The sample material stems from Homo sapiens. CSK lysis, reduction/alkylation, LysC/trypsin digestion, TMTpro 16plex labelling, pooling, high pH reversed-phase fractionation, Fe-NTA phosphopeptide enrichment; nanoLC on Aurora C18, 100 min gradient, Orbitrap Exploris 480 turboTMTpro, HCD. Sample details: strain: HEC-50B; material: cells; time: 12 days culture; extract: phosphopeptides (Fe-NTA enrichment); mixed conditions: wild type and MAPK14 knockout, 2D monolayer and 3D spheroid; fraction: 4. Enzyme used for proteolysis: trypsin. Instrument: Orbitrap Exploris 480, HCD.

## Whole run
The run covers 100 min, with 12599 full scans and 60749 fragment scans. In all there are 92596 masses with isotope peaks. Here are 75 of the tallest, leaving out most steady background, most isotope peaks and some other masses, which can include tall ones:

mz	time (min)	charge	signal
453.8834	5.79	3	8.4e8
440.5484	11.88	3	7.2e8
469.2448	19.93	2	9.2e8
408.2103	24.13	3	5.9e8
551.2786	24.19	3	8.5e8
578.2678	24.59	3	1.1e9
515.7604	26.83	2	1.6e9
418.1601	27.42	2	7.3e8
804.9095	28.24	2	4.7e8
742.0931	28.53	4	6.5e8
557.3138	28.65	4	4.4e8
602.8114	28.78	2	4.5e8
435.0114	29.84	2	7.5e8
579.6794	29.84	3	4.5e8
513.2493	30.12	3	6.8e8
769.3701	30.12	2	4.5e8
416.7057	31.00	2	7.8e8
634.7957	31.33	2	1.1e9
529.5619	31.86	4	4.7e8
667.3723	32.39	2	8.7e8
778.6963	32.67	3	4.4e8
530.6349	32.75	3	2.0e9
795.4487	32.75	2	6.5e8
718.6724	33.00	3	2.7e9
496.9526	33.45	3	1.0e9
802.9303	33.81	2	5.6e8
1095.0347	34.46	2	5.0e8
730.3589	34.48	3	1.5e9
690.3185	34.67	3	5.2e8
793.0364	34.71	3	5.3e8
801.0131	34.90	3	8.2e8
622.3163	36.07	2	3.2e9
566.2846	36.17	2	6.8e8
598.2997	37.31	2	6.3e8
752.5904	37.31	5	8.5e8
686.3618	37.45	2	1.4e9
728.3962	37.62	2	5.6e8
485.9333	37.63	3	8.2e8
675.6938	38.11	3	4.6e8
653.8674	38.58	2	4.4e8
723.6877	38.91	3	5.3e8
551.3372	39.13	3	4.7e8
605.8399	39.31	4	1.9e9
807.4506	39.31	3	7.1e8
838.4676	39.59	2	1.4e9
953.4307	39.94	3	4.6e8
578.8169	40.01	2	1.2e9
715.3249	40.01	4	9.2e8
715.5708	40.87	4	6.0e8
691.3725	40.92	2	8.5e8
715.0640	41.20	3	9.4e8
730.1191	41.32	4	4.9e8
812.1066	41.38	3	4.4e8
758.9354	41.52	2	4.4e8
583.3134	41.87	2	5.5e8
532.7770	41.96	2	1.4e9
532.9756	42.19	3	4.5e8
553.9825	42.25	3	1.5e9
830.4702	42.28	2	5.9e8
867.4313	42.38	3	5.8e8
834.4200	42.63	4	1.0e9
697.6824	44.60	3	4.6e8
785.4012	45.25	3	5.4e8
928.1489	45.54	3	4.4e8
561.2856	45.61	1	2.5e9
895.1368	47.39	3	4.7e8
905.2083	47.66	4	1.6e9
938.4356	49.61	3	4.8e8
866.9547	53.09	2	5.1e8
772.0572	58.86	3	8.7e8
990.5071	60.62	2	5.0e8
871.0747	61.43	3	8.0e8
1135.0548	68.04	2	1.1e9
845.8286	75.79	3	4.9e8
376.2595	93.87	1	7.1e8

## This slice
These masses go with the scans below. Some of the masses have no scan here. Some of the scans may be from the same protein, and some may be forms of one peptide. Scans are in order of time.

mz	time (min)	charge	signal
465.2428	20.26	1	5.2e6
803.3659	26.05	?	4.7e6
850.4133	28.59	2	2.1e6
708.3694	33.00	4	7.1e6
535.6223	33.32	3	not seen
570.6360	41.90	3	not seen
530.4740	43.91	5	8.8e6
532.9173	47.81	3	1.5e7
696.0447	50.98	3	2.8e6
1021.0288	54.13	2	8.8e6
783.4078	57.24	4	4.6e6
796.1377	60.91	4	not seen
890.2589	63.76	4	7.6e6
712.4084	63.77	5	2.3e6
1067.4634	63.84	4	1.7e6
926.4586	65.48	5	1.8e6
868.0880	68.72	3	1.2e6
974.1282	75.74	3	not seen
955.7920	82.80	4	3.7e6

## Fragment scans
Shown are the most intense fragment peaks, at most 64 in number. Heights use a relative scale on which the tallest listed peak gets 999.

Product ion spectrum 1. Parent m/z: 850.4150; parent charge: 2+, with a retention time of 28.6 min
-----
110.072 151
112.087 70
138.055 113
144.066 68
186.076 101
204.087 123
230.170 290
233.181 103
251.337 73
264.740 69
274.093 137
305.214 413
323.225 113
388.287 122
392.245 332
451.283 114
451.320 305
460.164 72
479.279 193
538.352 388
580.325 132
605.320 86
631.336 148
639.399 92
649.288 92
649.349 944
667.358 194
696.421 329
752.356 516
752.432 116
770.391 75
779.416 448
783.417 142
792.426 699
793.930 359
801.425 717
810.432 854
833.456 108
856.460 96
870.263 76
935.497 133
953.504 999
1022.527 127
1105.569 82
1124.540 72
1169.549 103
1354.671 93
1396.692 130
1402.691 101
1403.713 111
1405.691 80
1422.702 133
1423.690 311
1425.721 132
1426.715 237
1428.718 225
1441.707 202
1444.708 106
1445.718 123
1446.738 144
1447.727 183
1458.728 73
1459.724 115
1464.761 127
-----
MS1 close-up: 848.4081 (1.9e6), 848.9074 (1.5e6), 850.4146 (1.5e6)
Proposed sequence: [+304.2071]-SSTS[+79.9663]PC[+57.0215]GTSK[+304.2071]
Probability correct: 99%
Other contenders: -
Identified fragments: 305.214 = cleaved tag, 392.245 = b(1), 451.283 = a(2), 451.320 = y(1), 479.279 = b(2), 538.352 = y(2), 580.325 = b(3), 639.399 = y(3), 649.349 = b(4)-H3PO4, 696.421 = y(4), 801.425 = precursor-H3PO4 2+, 856.460 = y(5), 935.497 = y(6)-H2O, 953.504 = y(6), 1022.527 = y(7)-H3PO4

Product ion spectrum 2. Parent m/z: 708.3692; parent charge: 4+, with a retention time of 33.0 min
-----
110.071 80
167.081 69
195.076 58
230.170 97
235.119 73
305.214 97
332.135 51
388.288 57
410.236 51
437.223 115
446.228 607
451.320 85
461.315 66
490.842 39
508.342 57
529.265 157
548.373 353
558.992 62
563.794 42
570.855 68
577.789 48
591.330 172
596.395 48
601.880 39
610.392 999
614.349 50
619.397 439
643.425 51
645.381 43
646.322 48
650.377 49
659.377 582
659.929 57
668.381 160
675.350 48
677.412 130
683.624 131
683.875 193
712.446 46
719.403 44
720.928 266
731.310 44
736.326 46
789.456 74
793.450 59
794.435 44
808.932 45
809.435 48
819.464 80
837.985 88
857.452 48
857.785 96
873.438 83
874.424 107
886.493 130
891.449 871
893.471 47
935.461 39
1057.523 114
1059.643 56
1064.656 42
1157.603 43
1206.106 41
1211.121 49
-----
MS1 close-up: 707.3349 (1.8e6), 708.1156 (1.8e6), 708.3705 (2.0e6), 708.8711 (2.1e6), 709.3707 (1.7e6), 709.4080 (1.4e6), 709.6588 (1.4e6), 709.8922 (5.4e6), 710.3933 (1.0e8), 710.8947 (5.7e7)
Proposed sequence: [+304.2071]-REEGDPS[+79.9663]PHSGGVC[+57.0215]K[+304.2071]PK[+304.2071] at M+1
Probability correct: 99%
Other contenders: -
Identified fragments: 110.071 = immonium H, 235.119 = internal-PH, 305.214 = cleaved tag, 437.223 = b(5)-H2O 2+, 446.228 = b(5) 2+, 451.320 = y(1), 461.315 = b(1), 490.842 = y(3) 2+, 529.265 = b(7)-H3PO4 2+, 548.373 = y(2), 558.992 = y(10) 3+, 570.855 = y(4) 2+, 577.789 = b(8)-H3PO4 2+, 646.322 = b(9)-H3PO4 2+, 677.412 = y(7) 2+, 683.624 = precursor-H3PO4 4+, 683.875 = precursor-H3PO4 4+ 13C, 719.403 = b(3), 720.928 = y(8) 2+, 789.456 = y(9) 2+, 837.985 = y(10) 2+, 873.438 = b(5)-H2O, 874.424 = b(5)-NH3, 891.449 = b(5), 1057.523 = b(7)-H3PO4

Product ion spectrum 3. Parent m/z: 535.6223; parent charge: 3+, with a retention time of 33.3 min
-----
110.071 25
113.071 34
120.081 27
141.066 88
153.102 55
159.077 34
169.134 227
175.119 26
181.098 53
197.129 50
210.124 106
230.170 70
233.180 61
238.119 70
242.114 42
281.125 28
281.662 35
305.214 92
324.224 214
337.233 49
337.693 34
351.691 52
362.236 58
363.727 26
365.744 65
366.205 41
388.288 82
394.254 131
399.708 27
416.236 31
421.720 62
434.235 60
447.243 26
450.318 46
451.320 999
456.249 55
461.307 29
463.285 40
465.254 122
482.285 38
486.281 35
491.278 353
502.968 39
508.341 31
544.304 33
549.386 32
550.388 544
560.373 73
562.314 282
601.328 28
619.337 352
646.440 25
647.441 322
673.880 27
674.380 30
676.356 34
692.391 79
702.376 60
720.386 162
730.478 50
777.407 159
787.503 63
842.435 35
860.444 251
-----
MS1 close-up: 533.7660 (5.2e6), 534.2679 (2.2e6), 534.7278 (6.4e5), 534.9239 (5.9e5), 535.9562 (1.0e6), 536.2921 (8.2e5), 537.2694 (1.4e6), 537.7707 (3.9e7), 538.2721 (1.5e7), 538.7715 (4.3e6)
Proposed sequence: [+304.2071]-GEAGTGT[+79.9663]PVK[+304.2071]
Probability correct: 99%
Other contenders: -
Identified fragments: 141.066 = internal-GT-H2O, 159.077 = internal-GT, 169.134 = internal-PV-CO, 197.129 = internal-PV, 305.214 = cleaved tag, 324.224 = y(3) 2+, 362.236 = b(1), 365.744 = y(4)-H3PO4 2+, 394.254 = y(5)-H3PO4 2+, 434.235 = y(5)-H2O 2+, 451.320 = y(1), 463.285 = a(2), 491.278 = b(2), 502.968 = precursor-H3PO4 3+, 544.304 = b(3)-H2O, 550.388 = y(2), 562.314 = b(3), 601.328 = b(4)-H2O, 619.337 = b(4), 647.441 = y(3), 692.391 = a(5), 702.376 = b(5)-H2O, 720.386 = b(5), 730.478 = y(4)-H3PO4, 777.407 = b(6), 787.503 = y(5)-H3PO4, 860.444 = b(7)-H3PO4

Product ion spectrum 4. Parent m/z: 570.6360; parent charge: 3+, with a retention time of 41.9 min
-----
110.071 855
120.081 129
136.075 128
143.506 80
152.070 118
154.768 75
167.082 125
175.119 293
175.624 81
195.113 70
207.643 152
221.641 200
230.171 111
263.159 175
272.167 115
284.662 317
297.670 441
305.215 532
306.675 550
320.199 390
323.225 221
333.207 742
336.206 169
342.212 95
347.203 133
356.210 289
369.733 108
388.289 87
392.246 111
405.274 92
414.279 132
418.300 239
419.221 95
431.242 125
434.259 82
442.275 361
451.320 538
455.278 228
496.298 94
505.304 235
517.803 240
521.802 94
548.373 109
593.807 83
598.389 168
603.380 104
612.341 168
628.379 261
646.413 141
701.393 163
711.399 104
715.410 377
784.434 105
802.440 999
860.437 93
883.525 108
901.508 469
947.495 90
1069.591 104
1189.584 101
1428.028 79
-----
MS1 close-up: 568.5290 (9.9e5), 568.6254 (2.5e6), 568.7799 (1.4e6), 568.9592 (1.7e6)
Proposed sequence: [+304.2071]-HTS[+79.9663]VVSSGPSVLR
Probability correct: 55%
Other contenders: [+304.2071]-HT[+79.9663]SVVSSGPSVLR - 45%
Identified fragments, taking the likeliest candidate: 110.071 = immonium H, 175.119 = y(1), 221.641 = b(1) 2+, 263.159 = b(2)-H2O 2+, 272.167 = b(2) 2+, 305.215 = cleaved tag, 306.675 = b(3)-H3PO4 2+, 356.210 = b(4)-H3PO4 2+, 414.279 = a(1), 442.275 = b(1), 612.341 = b(3)-H3PO4, 628.379 = y(6), 715.410 = y(7), 784.434 = y(8)-H2O, 802.440 = y(8), 901.508 = y(9), 1069.591 = y(11)-H3PO4

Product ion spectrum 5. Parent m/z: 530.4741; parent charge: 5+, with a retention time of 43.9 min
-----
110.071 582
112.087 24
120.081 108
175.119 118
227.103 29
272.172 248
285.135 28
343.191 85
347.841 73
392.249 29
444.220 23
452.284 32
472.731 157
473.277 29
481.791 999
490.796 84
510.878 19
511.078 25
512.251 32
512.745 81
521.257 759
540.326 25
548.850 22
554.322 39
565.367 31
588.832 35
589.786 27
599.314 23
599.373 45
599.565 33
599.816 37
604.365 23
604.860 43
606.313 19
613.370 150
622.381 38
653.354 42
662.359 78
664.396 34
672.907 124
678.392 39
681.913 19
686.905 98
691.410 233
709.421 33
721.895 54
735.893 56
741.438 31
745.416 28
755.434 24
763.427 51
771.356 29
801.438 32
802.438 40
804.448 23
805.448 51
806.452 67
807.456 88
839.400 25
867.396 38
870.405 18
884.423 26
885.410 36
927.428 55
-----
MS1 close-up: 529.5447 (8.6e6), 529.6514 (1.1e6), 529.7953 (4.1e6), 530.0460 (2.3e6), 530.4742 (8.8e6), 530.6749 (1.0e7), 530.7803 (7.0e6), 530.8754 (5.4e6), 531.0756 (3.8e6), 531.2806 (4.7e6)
Proposed sequence: [+304.2071]-RRPS[+79.9663]LLSEFHPGSDRPQER
Probability correct: 98%
Other contenders: -
Identified fragments: 110.071 = immonium H, 112.087 = immonium R-NH3, 120.081 = immonium F, 175.119 = y(1), 285.135 = internal-FH, 343.191 = y(5) 2+, 347.841 = y(9) 3+, 392.249 = b(4)-H3PO4 2+, 444.220 = y(7) 2+, 472.731 = y(8) 2+, 510.878 = precursor-H3PO4 5+, 511.078 = precursor-H3PO4 5+ 13C, 512.251 = y(4)-NH3, 512.745 = y(9)-NH3 2+, 521.257 = y(9) 2+, 548.850 = b(7)-H3PO4 2+, 554.322 = b(6) 2+, 588.832 = b(7)-H2O 2+, 589.786 = y(10) 2+, 613.370 = b(8)-H3PO4 2+, 653.354 = b(8)-H2O 2+, 662.359 = b(8) 2+, 686.905 = b(9)-H3PO4 2+, 735.893 = b(9) 2+, 755.434 = b(10)-H3PO4 2+, 771.356 = y(13) 2+, 870.405 = y(7)-NH3, 927.428 = y(8)-NH3

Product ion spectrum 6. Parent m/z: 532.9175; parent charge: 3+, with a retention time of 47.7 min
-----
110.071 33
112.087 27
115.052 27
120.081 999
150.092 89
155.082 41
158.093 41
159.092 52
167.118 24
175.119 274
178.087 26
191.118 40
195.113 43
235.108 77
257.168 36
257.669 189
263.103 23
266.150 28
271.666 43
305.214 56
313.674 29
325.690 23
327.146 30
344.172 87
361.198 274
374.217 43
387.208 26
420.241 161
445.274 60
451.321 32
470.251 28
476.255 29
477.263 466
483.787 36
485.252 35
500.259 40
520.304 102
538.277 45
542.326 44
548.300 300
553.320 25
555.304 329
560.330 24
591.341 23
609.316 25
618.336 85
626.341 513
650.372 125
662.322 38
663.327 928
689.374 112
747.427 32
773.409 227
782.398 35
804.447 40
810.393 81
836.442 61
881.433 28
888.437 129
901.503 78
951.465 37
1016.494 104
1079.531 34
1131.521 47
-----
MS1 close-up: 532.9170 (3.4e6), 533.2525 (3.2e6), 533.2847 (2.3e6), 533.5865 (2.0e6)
Proposed sequence: no peptide assigned

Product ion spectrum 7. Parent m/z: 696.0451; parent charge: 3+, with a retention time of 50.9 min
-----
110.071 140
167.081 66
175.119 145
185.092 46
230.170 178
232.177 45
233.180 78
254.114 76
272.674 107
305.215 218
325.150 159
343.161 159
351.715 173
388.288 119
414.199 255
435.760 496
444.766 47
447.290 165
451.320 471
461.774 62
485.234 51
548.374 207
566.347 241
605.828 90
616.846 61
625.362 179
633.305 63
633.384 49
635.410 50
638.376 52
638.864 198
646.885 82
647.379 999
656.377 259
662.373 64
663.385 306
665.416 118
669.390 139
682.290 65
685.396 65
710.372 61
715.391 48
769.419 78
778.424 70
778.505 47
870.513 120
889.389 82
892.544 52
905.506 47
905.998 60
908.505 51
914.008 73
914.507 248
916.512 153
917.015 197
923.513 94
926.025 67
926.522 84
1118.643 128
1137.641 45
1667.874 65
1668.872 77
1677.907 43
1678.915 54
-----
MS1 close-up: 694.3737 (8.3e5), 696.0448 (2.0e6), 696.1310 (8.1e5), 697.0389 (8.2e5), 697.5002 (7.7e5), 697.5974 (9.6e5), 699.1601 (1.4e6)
Proposed sequence: [+304.2071]-PGSRVS[+79.9663]PENLVDK[+304.2071]
Probability correct: 99%
Other contenders: -
Identified fragments: 305.215 = cleaved tag, 351.715 = b(4) 2+, 435.760 = b(6)-H3PO4 2+, 451.320 = y(1), 566.347 = y(2), 605.828 = b(9)-H3PO4 2+, 662.373 = b(10)-H3PO4 2+, 663.385 = precursor-H3PO4 3+, 665.416 = y(3), 685.396 = b(4)-NH3, 769.419 = b(12)-H3PO4 2+, 778.505 = y(4), 870.513 = b(6)-H3PO4, 892.544 = y(5), 1118.643 = y(7)

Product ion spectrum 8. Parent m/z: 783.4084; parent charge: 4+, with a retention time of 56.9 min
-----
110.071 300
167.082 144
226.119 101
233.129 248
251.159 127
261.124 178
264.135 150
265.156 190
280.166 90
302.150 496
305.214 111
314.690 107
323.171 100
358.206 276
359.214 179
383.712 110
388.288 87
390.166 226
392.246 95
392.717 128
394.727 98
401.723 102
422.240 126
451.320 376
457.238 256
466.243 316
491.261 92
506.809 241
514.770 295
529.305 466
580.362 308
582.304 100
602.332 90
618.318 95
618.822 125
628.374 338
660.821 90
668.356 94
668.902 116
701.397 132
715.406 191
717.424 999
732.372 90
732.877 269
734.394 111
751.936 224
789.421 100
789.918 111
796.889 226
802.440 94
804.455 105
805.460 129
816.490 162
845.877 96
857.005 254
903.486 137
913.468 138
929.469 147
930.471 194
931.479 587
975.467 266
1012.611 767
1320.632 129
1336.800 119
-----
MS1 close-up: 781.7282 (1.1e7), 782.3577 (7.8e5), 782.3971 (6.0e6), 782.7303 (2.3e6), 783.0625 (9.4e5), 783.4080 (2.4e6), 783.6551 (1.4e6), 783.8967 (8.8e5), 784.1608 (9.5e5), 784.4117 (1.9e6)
Proposed sequence: [+304.2071]-SHVSSEPYEPIS[+79.9663]PPQVPVVHEK[+304.2071]
Probability correct: 99%
Other contenders: -
Identified fragments: 110.071 = immonium H, 226.119 = internal-PQ, 233.129 = internal-PY-CO, 261.124 = internal-PY, 265.156 = b(2) 2+, 305.214 = cleaved tag, 314.690 = b(3) 2+, 323.171 = internal-PPQ, 358.206 = b(4) 2+, 359.214 = y(3) 2+, 390.166 = internal-EPY, 392.246 = b(1), 392.717 = b(5)-H2O 2+, 401.723 = b(5) 2+, 422.240 = internal-PPQV, 451.320 = y(1), 457.238 = b(6)-H2O 2+, 466.243 = b(6) 2+, 506.809 = y(6) 2+, 514.770 = b(7) 2+, 529.305 = b(2), 580.362 = y(2), 628.374 = b(3), 660.821 = b(9) 2+, 668.902 = y(9) 2+, 715.406 = b(4), 717.424 = y(3), 751.936 = y(11)-H3PO4 2+, 802.440 = b(5), 816.490 = y(4), 857.005 = y(13)-H3PO4 2+, 903.486 = a(6), 913.468 = b(6)-H2O, 931.479 = b(6), 1012.611 = y(6), 1320.632 = b(9), 1336.800 = y(9)

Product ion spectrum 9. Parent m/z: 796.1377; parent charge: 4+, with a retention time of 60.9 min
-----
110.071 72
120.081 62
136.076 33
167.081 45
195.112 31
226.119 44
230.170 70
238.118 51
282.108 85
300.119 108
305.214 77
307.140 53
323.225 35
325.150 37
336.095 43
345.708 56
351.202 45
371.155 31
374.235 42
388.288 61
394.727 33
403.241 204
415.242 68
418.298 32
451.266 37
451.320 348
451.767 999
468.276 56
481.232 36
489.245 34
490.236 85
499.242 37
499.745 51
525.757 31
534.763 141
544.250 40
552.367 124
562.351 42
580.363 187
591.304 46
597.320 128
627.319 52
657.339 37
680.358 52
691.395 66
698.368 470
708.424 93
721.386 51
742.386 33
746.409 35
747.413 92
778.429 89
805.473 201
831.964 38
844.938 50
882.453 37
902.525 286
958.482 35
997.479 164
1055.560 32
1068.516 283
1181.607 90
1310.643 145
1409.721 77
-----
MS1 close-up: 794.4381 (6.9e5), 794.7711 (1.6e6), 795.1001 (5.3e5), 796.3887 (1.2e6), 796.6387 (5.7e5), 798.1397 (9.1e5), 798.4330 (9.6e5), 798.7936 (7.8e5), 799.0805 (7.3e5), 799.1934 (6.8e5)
Proposed sequence: [+304.2071]-YETPSDAIEVIS[+79.9663]PASS[+79.9663]PAPPQEK[+304.2071]
Probability correct: 75%
Other contenders: [+304.2071]-YETPSDAIEVIS[+79.9663]PAS[+79.9663]SPAPPQEK[+304.2071] - 15%; [+304.2071]-YETPSDAIEVISPAS[+79.9663]S[+79.9663]PAPPQEK[+304.2071] - 5%
Identified fragments, taking the likeliest candidate: 136.076 = immonium Y, 195.112 = internal-PP, 226.119 = internal-PQ, 282.108 = internal-PSD-H2O, 300.119 = internal-PSD, 305.214 = cleaved tag, 336.095 = internal-S[+79.9663]PA, 345.708 = y(3)-H2O 2+, 371.155 = internal-PSDA, 394.727 = y(4)-NH3 2+, 403.241 = y(4) 2+, 451.320 = y(1), 451.767 = y(5) 2+, 468.276 = b(1), 562.351 = y(2)-H2O, 580.363 = y(2), 597.320 = b(2), 680.358 = b(3)-H2O, 691.395 = y(3)-NH3, 698.368 = b(3), 708.424 = y(3), 805.473 = y(4), 882.453 = b(5), 902.525 = y(5), 997.479 = b(6), 1068.516 = b(7), 1181.607 = b(8), 1310.643 = b(9), 1409.721 = b(10)

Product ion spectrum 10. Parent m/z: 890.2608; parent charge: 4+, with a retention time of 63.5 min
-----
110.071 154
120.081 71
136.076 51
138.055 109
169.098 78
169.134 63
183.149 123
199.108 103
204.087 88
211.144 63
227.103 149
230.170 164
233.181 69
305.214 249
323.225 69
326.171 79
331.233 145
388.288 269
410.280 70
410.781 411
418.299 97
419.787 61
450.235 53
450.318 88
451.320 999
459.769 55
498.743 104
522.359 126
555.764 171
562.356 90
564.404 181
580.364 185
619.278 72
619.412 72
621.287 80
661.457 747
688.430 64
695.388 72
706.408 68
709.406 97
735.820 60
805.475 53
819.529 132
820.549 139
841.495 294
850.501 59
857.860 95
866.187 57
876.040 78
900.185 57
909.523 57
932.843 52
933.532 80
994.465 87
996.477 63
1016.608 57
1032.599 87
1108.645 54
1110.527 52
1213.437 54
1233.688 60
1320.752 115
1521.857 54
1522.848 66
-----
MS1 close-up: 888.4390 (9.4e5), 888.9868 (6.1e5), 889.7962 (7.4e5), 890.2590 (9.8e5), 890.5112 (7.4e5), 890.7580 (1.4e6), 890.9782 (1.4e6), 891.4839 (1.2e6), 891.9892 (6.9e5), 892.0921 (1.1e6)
Proposed sequence: [+304.2071]-K[+304.2071]T[+79.9663]PEVVQSTRPIIEGSISQGTPIK[+304.2071]
Probability correct: 90%
Other contenders: -
Identified fragments: 305.214 = cleaved tag, 326.171 = internal-PEV, 331.233 = y(3) 2+, 410.781 = b(2)-H3PO4 2+, 451.320 = y(1), 459.769 = b(2) 2+, 564.404 = y(2), 661.457 = y(3), 805.475 = y(20) 3+, 819.529 = y(5), 820.549 = b(2)-H3PO4, 932.843 = b(20) 3+, 1016.608 = y(7)-H2O, 1108.645 = y(18) 2+, 1320.752 = y(22) 2+

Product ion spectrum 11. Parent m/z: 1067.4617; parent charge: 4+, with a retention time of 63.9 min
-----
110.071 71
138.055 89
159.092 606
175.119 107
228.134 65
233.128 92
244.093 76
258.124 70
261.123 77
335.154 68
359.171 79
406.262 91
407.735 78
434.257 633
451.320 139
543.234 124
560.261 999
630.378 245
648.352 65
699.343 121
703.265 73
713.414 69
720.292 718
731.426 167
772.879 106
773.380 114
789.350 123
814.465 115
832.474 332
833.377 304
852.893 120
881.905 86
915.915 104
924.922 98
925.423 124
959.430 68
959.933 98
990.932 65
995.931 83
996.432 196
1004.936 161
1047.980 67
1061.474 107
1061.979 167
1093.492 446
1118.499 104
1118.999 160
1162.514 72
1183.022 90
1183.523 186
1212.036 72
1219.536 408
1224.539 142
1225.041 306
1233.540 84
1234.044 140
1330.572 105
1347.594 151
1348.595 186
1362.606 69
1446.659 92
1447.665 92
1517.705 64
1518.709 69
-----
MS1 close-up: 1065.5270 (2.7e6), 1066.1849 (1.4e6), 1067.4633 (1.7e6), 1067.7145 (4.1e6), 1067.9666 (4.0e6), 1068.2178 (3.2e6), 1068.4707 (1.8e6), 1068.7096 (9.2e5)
Proposed sequence: [+304.2071]-EPVTTPC[+57.0215]GHNFC[+57.0215]GSC[+57.0215]LNETWAVQGS[+79.9663]PYLC[+57.0215]PQC[+57.0215]R
Probability correct: 99%
Other contenders: -
Identified fragments: 110.071 = immonium H, 159.092 = immonium W, 175.119 = y(1), 228.134 = internal-LN, 233.128 = internal-PY-CO, 244.093 = internal-NE, 258.124 = internal-WA, 261.123 = internal-PY, 359.171 = internal-TWA, 406.262 = a(1), 434.257 = b(1), 543.234 = y(4)-NH3, 560.261 = y(4), 630.378 = b(3), 699.343 = b(10) 2+, 703.265 = y(5)-NH3, 713.414 = b(4)-H2O, 720.292 = y(5), 731.426 = b(4), 772.879 = b(11) 2+, 773.380 = b(11) 2+ 13C, 814.465 = b(5)-H2O, 832.474 = b(5), 833.377 = y(6), 852.893 = b(12) 2+, 915.915 = b(14)-H2O 2+, 924.922 = b(14) 2+, 925.423 = b(14) 2+ 13C, 995.931 = b(15)-H2O 2+, 996.432 = y(7), 1004.936 = b(15) 2+, 1061.474 = b(16) 2+, 1061.979 = b(16) 2+ 13C, 1093.492 = y(8), 1118.499 = b(17) 2+, 1118.999 = b(17) 2+ 13C, 1162.514 = y(9)-H3PO4, 1183.022 = b(18) 2+, 1183.523 = b(18) 2+ 13C, 1219.536 = y(10)-H3PO4, 1224.539 = b(19)-H2O 2+, 1225.041 = b(19)-NH3 2+, 1233.540 = b(19) 2+, 1234.044 = b(19) 2+ 13C, 1347.594 = y(11)-H3PO4, 1348.595 = y(11)-H3PO4 13C, 1446.659 = y(12)-H3PO4, 1447.665 = y(12)-H3PO4 13C, 1517.705 = y(13)-H3PO4, 1518.709 = y(13)-H3PO4 13C

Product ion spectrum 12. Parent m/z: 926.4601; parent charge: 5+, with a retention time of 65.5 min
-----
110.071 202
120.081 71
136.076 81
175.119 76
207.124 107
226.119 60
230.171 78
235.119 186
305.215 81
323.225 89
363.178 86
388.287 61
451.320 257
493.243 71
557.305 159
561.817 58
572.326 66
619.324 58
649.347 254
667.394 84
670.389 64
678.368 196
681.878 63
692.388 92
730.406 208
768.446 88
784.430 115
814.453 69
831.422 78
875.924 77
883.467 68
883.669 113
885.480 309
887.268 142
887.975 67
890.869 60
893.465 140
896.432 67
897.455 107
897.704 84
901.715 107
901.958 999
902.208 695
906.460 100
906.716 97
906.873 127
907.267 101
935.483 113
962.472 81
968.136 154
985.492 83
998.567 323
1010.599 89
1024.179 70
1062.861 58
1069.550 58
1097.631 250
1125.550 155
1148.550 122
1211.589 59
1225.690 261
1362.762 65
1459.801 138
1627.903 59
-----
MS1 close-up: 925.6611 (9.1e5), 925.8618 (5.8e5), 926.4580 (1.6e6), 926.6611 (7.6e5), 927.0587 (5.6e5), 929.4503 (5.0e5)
Proposed sequence: [+304.2071]-SSTS[+79.9663]PC[+57.0215]GTSK[+304.2071]S[+79.9663]PNREWEVLQPAPHQVITNLPEGVR at M+1
Probability correct: 40%
Other contenders: [+304.2071]-SSTS[+79.9663]PC[+57.0215]GTS[+79.9663]K[+304.2071]SPNREWEVLQPAPHQVITNLPEGVR at M+1 - 10%; [+304.2071]-S[+79.9663]STSPC[+57.0215]GTSK[+304.2071]S[+79.9663]PNREWEVLQPAPHQVITNLPEGVR at M+1 - 10%; [+304.2071]-SS[+79.9663]TSPC[+57.0215]GTSK[+304.2071]S[+79.9663]PNREWEVLQPAPHQVITNLPEGVR at M+1 - 10%
Identified fragments, taking the likeliest candidate: 110.071 = immonium H, 175.119 = y(1), 305.215 = cleaved tag, 363.178 = internal-PHQ, 557.305 = y(5), 649.347 = b(4)-H3PO4, 670.389 = y(6), 681.878 = y(12) 2+, 730.406 = y(13) 2+, 784.430 = y(7), 814.453 = y(15) 2+, 875.924 = b(11)-H3PO4 2+, 885.480 = y(8), 998.567 = y(9), 1097.631 = y(10), 1225.690 = y(11), 1362.762 = y(12), 1459.801 = y(13), 1627.903 = y(15)

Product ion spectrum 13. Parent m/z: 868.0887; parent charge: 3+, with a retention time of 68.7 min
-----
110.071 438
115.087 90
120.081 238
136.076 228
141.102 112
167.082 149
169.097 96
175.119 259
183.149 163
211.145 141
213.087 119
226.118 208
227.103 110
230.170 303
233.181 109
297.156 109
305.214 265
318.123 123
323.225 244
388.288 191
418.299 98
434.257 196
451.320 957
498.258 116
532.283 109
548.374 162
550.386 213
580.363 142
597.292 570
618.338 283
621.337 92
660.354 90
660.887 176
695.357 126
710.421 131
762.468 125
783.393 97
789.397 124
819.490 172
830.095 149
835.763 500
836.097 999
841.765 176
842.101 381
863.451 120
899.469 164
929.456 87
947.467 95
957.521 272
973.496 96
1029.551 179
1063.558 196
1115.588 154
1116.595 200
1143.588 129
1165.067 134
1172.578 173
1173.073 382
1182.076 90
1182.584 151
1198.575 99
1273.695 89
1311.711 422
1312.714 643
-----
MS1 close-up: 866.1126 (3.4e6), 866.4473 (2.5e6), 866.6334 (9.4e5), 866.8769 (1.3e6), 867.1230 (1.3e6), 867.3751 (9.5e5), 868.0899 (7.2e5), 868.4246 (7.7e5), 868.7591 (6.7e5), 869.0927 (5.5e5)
Proposed sequence: [+304.2071]-QGMSMRES[+79.9663]PVSAPLEGLIC[+57.0215]R
Probability correct: 85%
Other contenders: -
Identified fragments: 175.119 = y(1), 305.214 = cleaved tag, 318.123 = y(2)-NH3, 498.258 = b(6) 2+, 597.292 = b(8)-H3PO4 2+, 618.338 = y(5), 621.337 = b(3), 695.357 = b(10)-H3PO4 2+, 957.521 = y(8), 1115.588 = y(10), 1116.595 = y(10) 13C, 1311.711 = y(12), 1312.714 = y(12) 13C

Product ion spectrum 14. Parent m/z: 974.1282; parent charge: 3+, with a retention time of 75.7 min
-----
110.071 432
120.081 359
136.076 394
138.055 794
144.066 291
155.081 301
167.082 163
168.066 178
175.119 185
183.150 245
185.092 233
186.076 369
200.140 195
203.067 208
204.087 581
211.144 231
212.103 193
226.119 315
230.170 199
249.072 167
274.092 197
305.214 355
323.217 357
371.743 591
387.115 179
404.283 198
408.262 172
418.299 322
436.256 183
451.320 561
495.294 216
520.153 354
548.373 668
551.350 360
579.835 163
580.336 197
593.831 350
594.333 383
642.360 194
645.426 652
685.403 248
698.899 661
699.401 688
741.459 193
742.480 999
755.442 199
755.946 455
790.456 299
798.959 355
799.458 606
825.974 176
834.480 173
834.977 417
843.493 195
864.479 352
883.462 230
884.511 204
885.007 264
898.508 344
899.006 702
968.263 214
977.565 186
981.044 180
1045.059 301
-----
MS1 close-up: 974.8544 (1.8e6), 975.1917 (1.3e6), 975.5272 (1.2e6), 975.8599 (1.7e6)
Proposed sequence: [+304.2071]-IWEREPAPLLSAQYETLS[+79.9663]DSDD at M+1
Probability correct: 55%
Other contenders: [+304.2071]-IWEREPAPLLSAQYETLSDS[+79.9663]DD at M+1 - 15%; [+304.2071]-IWEREPAPLLSAQY[+79.9663]ETLSDSDD at M+1 - 15%
Identified fragments, taking the likeliest candidate: 136.076 = immonium Y, 249.072 = y(2), 305.214 = cleaved tag, 418.299 = b(1), 436.256 = b(4)-H2O 2+, 520.153 = y(5)-H3PO4, 593.831 = b(7) 2+, 594.333 = b(7) 2+ 13C, 642.360 = b(8) 2+, 698.899 = b(9) 2+, 699.401 = b(9) 2+ 13C, 755.442 = b(10) 2+, 755.946 = b(10) 2+ 13C, 798.959 = b(11) 2+, 799.458 = b(11) 2+ 13C, 834.480 = b(12) 2+, 834.977 = b(12) 2+ 13C, 898.508 = b(13) 2+, 899.006 = b(13) 2+ 13C

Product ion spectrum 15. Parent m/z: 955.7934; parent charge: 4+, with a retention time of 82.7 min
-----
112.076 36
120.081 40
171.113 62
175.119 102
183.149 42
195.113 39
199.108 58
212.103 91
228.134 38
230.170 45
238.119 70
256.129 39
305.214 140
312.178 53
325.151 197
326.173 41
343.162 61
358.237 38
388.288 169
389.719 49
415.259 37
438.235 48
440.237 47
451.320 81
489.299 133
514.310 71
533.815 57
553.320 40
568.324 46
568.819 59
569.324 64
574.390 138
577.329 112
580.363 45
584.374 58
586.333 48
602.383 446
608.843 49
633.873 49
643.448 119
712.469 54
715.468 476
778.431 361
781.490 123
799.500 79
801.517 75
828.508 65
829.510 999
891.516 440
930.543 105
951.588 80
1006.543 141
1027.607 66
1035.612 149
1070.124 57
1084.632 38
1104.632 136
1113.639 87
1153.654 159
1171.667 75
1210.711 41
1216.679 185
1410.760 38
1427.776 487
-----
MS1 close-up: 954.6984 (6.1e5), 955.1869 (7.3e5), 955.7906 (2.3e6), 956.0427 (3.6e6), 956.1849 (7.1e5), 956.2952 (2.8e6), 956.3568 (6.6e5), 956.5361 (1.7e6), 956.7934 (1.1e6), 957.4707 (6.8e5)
Proposed sequence: [+304.2071]-PSLLNPTGSILVSS[+79.9663]PLK[+304.2071]PNPLDLPQLQHR
Probability correct: 95%
Other contenders: -
Identified fragments: 171.113 = internal-PT-CO, 175.119 = y(1), 199.108 = internal-PT, 212.103 = internal-NP, 228.134 = internal-LN, 238.119 = internal-PTG-H2O, 256.129 = internal-PTG, 305.214 = cleaved tag, 312.178 = y(2), 326.173 = internal-PLD, 343.162 = internal-PTGS, 389.719 = y(6) 2+, 440.237 = y(3), 489.299 = b(2), 553.320 = y(4), 574.390 = a(3), 584.374 = b(3)-H2O, 602.383 = b(3), 608.843 = y(10) 2+, 643.448 = internal-PLK[+304.2071], 715.468 = b(4), 778.431 = y(6), 801.517 = a(5), 829.510 = b(5), 891.516 = y(7), 930.543 = y(13) 2+, 1006.543 = y(8), 1027.607 = b(7), 1035.612 = y(15) 2+, 1070.124 = y(16)-H3PO4 2+, 1084.632 = b(8), 1113.639 = y(17)-H3PO4 2+, 1153.654 = b(9)-H2O, 1171.667 = b(9), 1216.679 = y(10), 1410.760 = y(12)-NH3, 1427.776 = y(12)

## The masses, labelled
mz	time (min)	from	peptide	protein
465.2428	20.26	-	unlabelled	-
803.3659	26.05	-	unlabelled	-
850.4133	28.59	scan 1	[+304.2071]-SSTS[+79.9663]PC[+57.0215]GTSK[+304.2071]	NCOR1
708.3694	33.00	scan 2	[+304.2071]-REEGDPS[+79.9663]PHSGGVC[+57.0215]K[+304.2071]PK[+304.2071] at M+1	NCOR1
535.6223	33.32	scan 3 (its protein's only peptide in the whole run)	[+304.2071]-GEAGTGT[+79.9663]PVK[+304.2071]	OPLAH (rests on one peptide)
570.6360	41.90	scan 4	[+304.2071]-HTS[+79.9663]VVSSGPSVLR (site uncertain)	NCOR1
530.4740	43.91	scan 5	[+304.2071]-RRPS[+79.9663]LLSEFHPGSDRPQER	NCOR1
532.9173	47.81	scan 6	unlabelled	-
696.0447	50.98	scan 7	[+304.2071]-PGSRVS[+79.9663]PENLVDK[+304.2071]	NCOR1
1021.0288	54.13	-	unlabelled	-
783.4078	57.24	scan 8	[+304.2071]-SHVSSEPYEPIS[+79.9663]PPQVPVVHEK[+304.2071]	NCOR1
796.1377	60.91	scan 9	[+304.2071]-YETPSDAIEVIS[+79.9663]PASS[+79.9663]PAPPQEK[+304.2071] (site uncertain)	NCOR1
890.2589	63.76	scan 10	[+304.2071]-K[+304.2071]T[+79.9663]PEVVQSTRPIIEGSISQGTPIK[+304.2071]	NCOR1
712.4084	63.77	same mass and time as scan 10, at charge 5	[+304.2071]-K[+304.2071]T[+79.9663]PEVVQSTRPIIEGSISQGTPIK[+304.2071]	NCOR1
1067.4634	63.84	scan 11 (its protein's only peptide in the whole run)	[+304.2071]-EPVTTPC[+57.0215]GHNFC[+57.0215]GSC[+57.0215]LNETWAVQGS[+79.9663]PYLC[+57.0215]PQC[+57.0215]R	TRIM25 (rests on one peptide)
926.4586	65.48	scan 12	[+304.2071]-SSTS[+79.9663]PC[+57.0215]GTSK[+304.2071]S[+79.9663]PNREWEVLQPAPHQVITNLPEGVR at M+1 (only a guess)	NCOR1, if the peptide is right
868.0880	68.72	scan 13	[+304.2071]-QGMSMRES[+79.9663]PVSAPLEGLIC[+57.0215]R	NCOR1
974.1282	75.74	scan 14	[+304.2071]-IWEREPAPLLSAQYETLS[+79.9663]DSDD at M+1 (site uncertain)	NCOR1
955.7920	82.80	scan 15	[+304.2071]-PSLLNPTGSILVSS[+79.9663]PLK[+304.2071]PNPLDLPQLQHR	NCOR1

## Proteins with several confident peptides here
- Scans 1, 2, 4, 5, 7, 8, 9, 10, 13, 14 and 15: 11 peptides of Nuclear receptor corepressor 1 (NCOR1, O75376). These scans cover residues 67-85, 905-933, 989-998, 1256-1275, 1366-1389, 1448-1460, 1966-1988, 2115-2127, 2140-2161, 2309-2325 and 2419-2440 of its 2440 residues. Scan 12 may belong here too.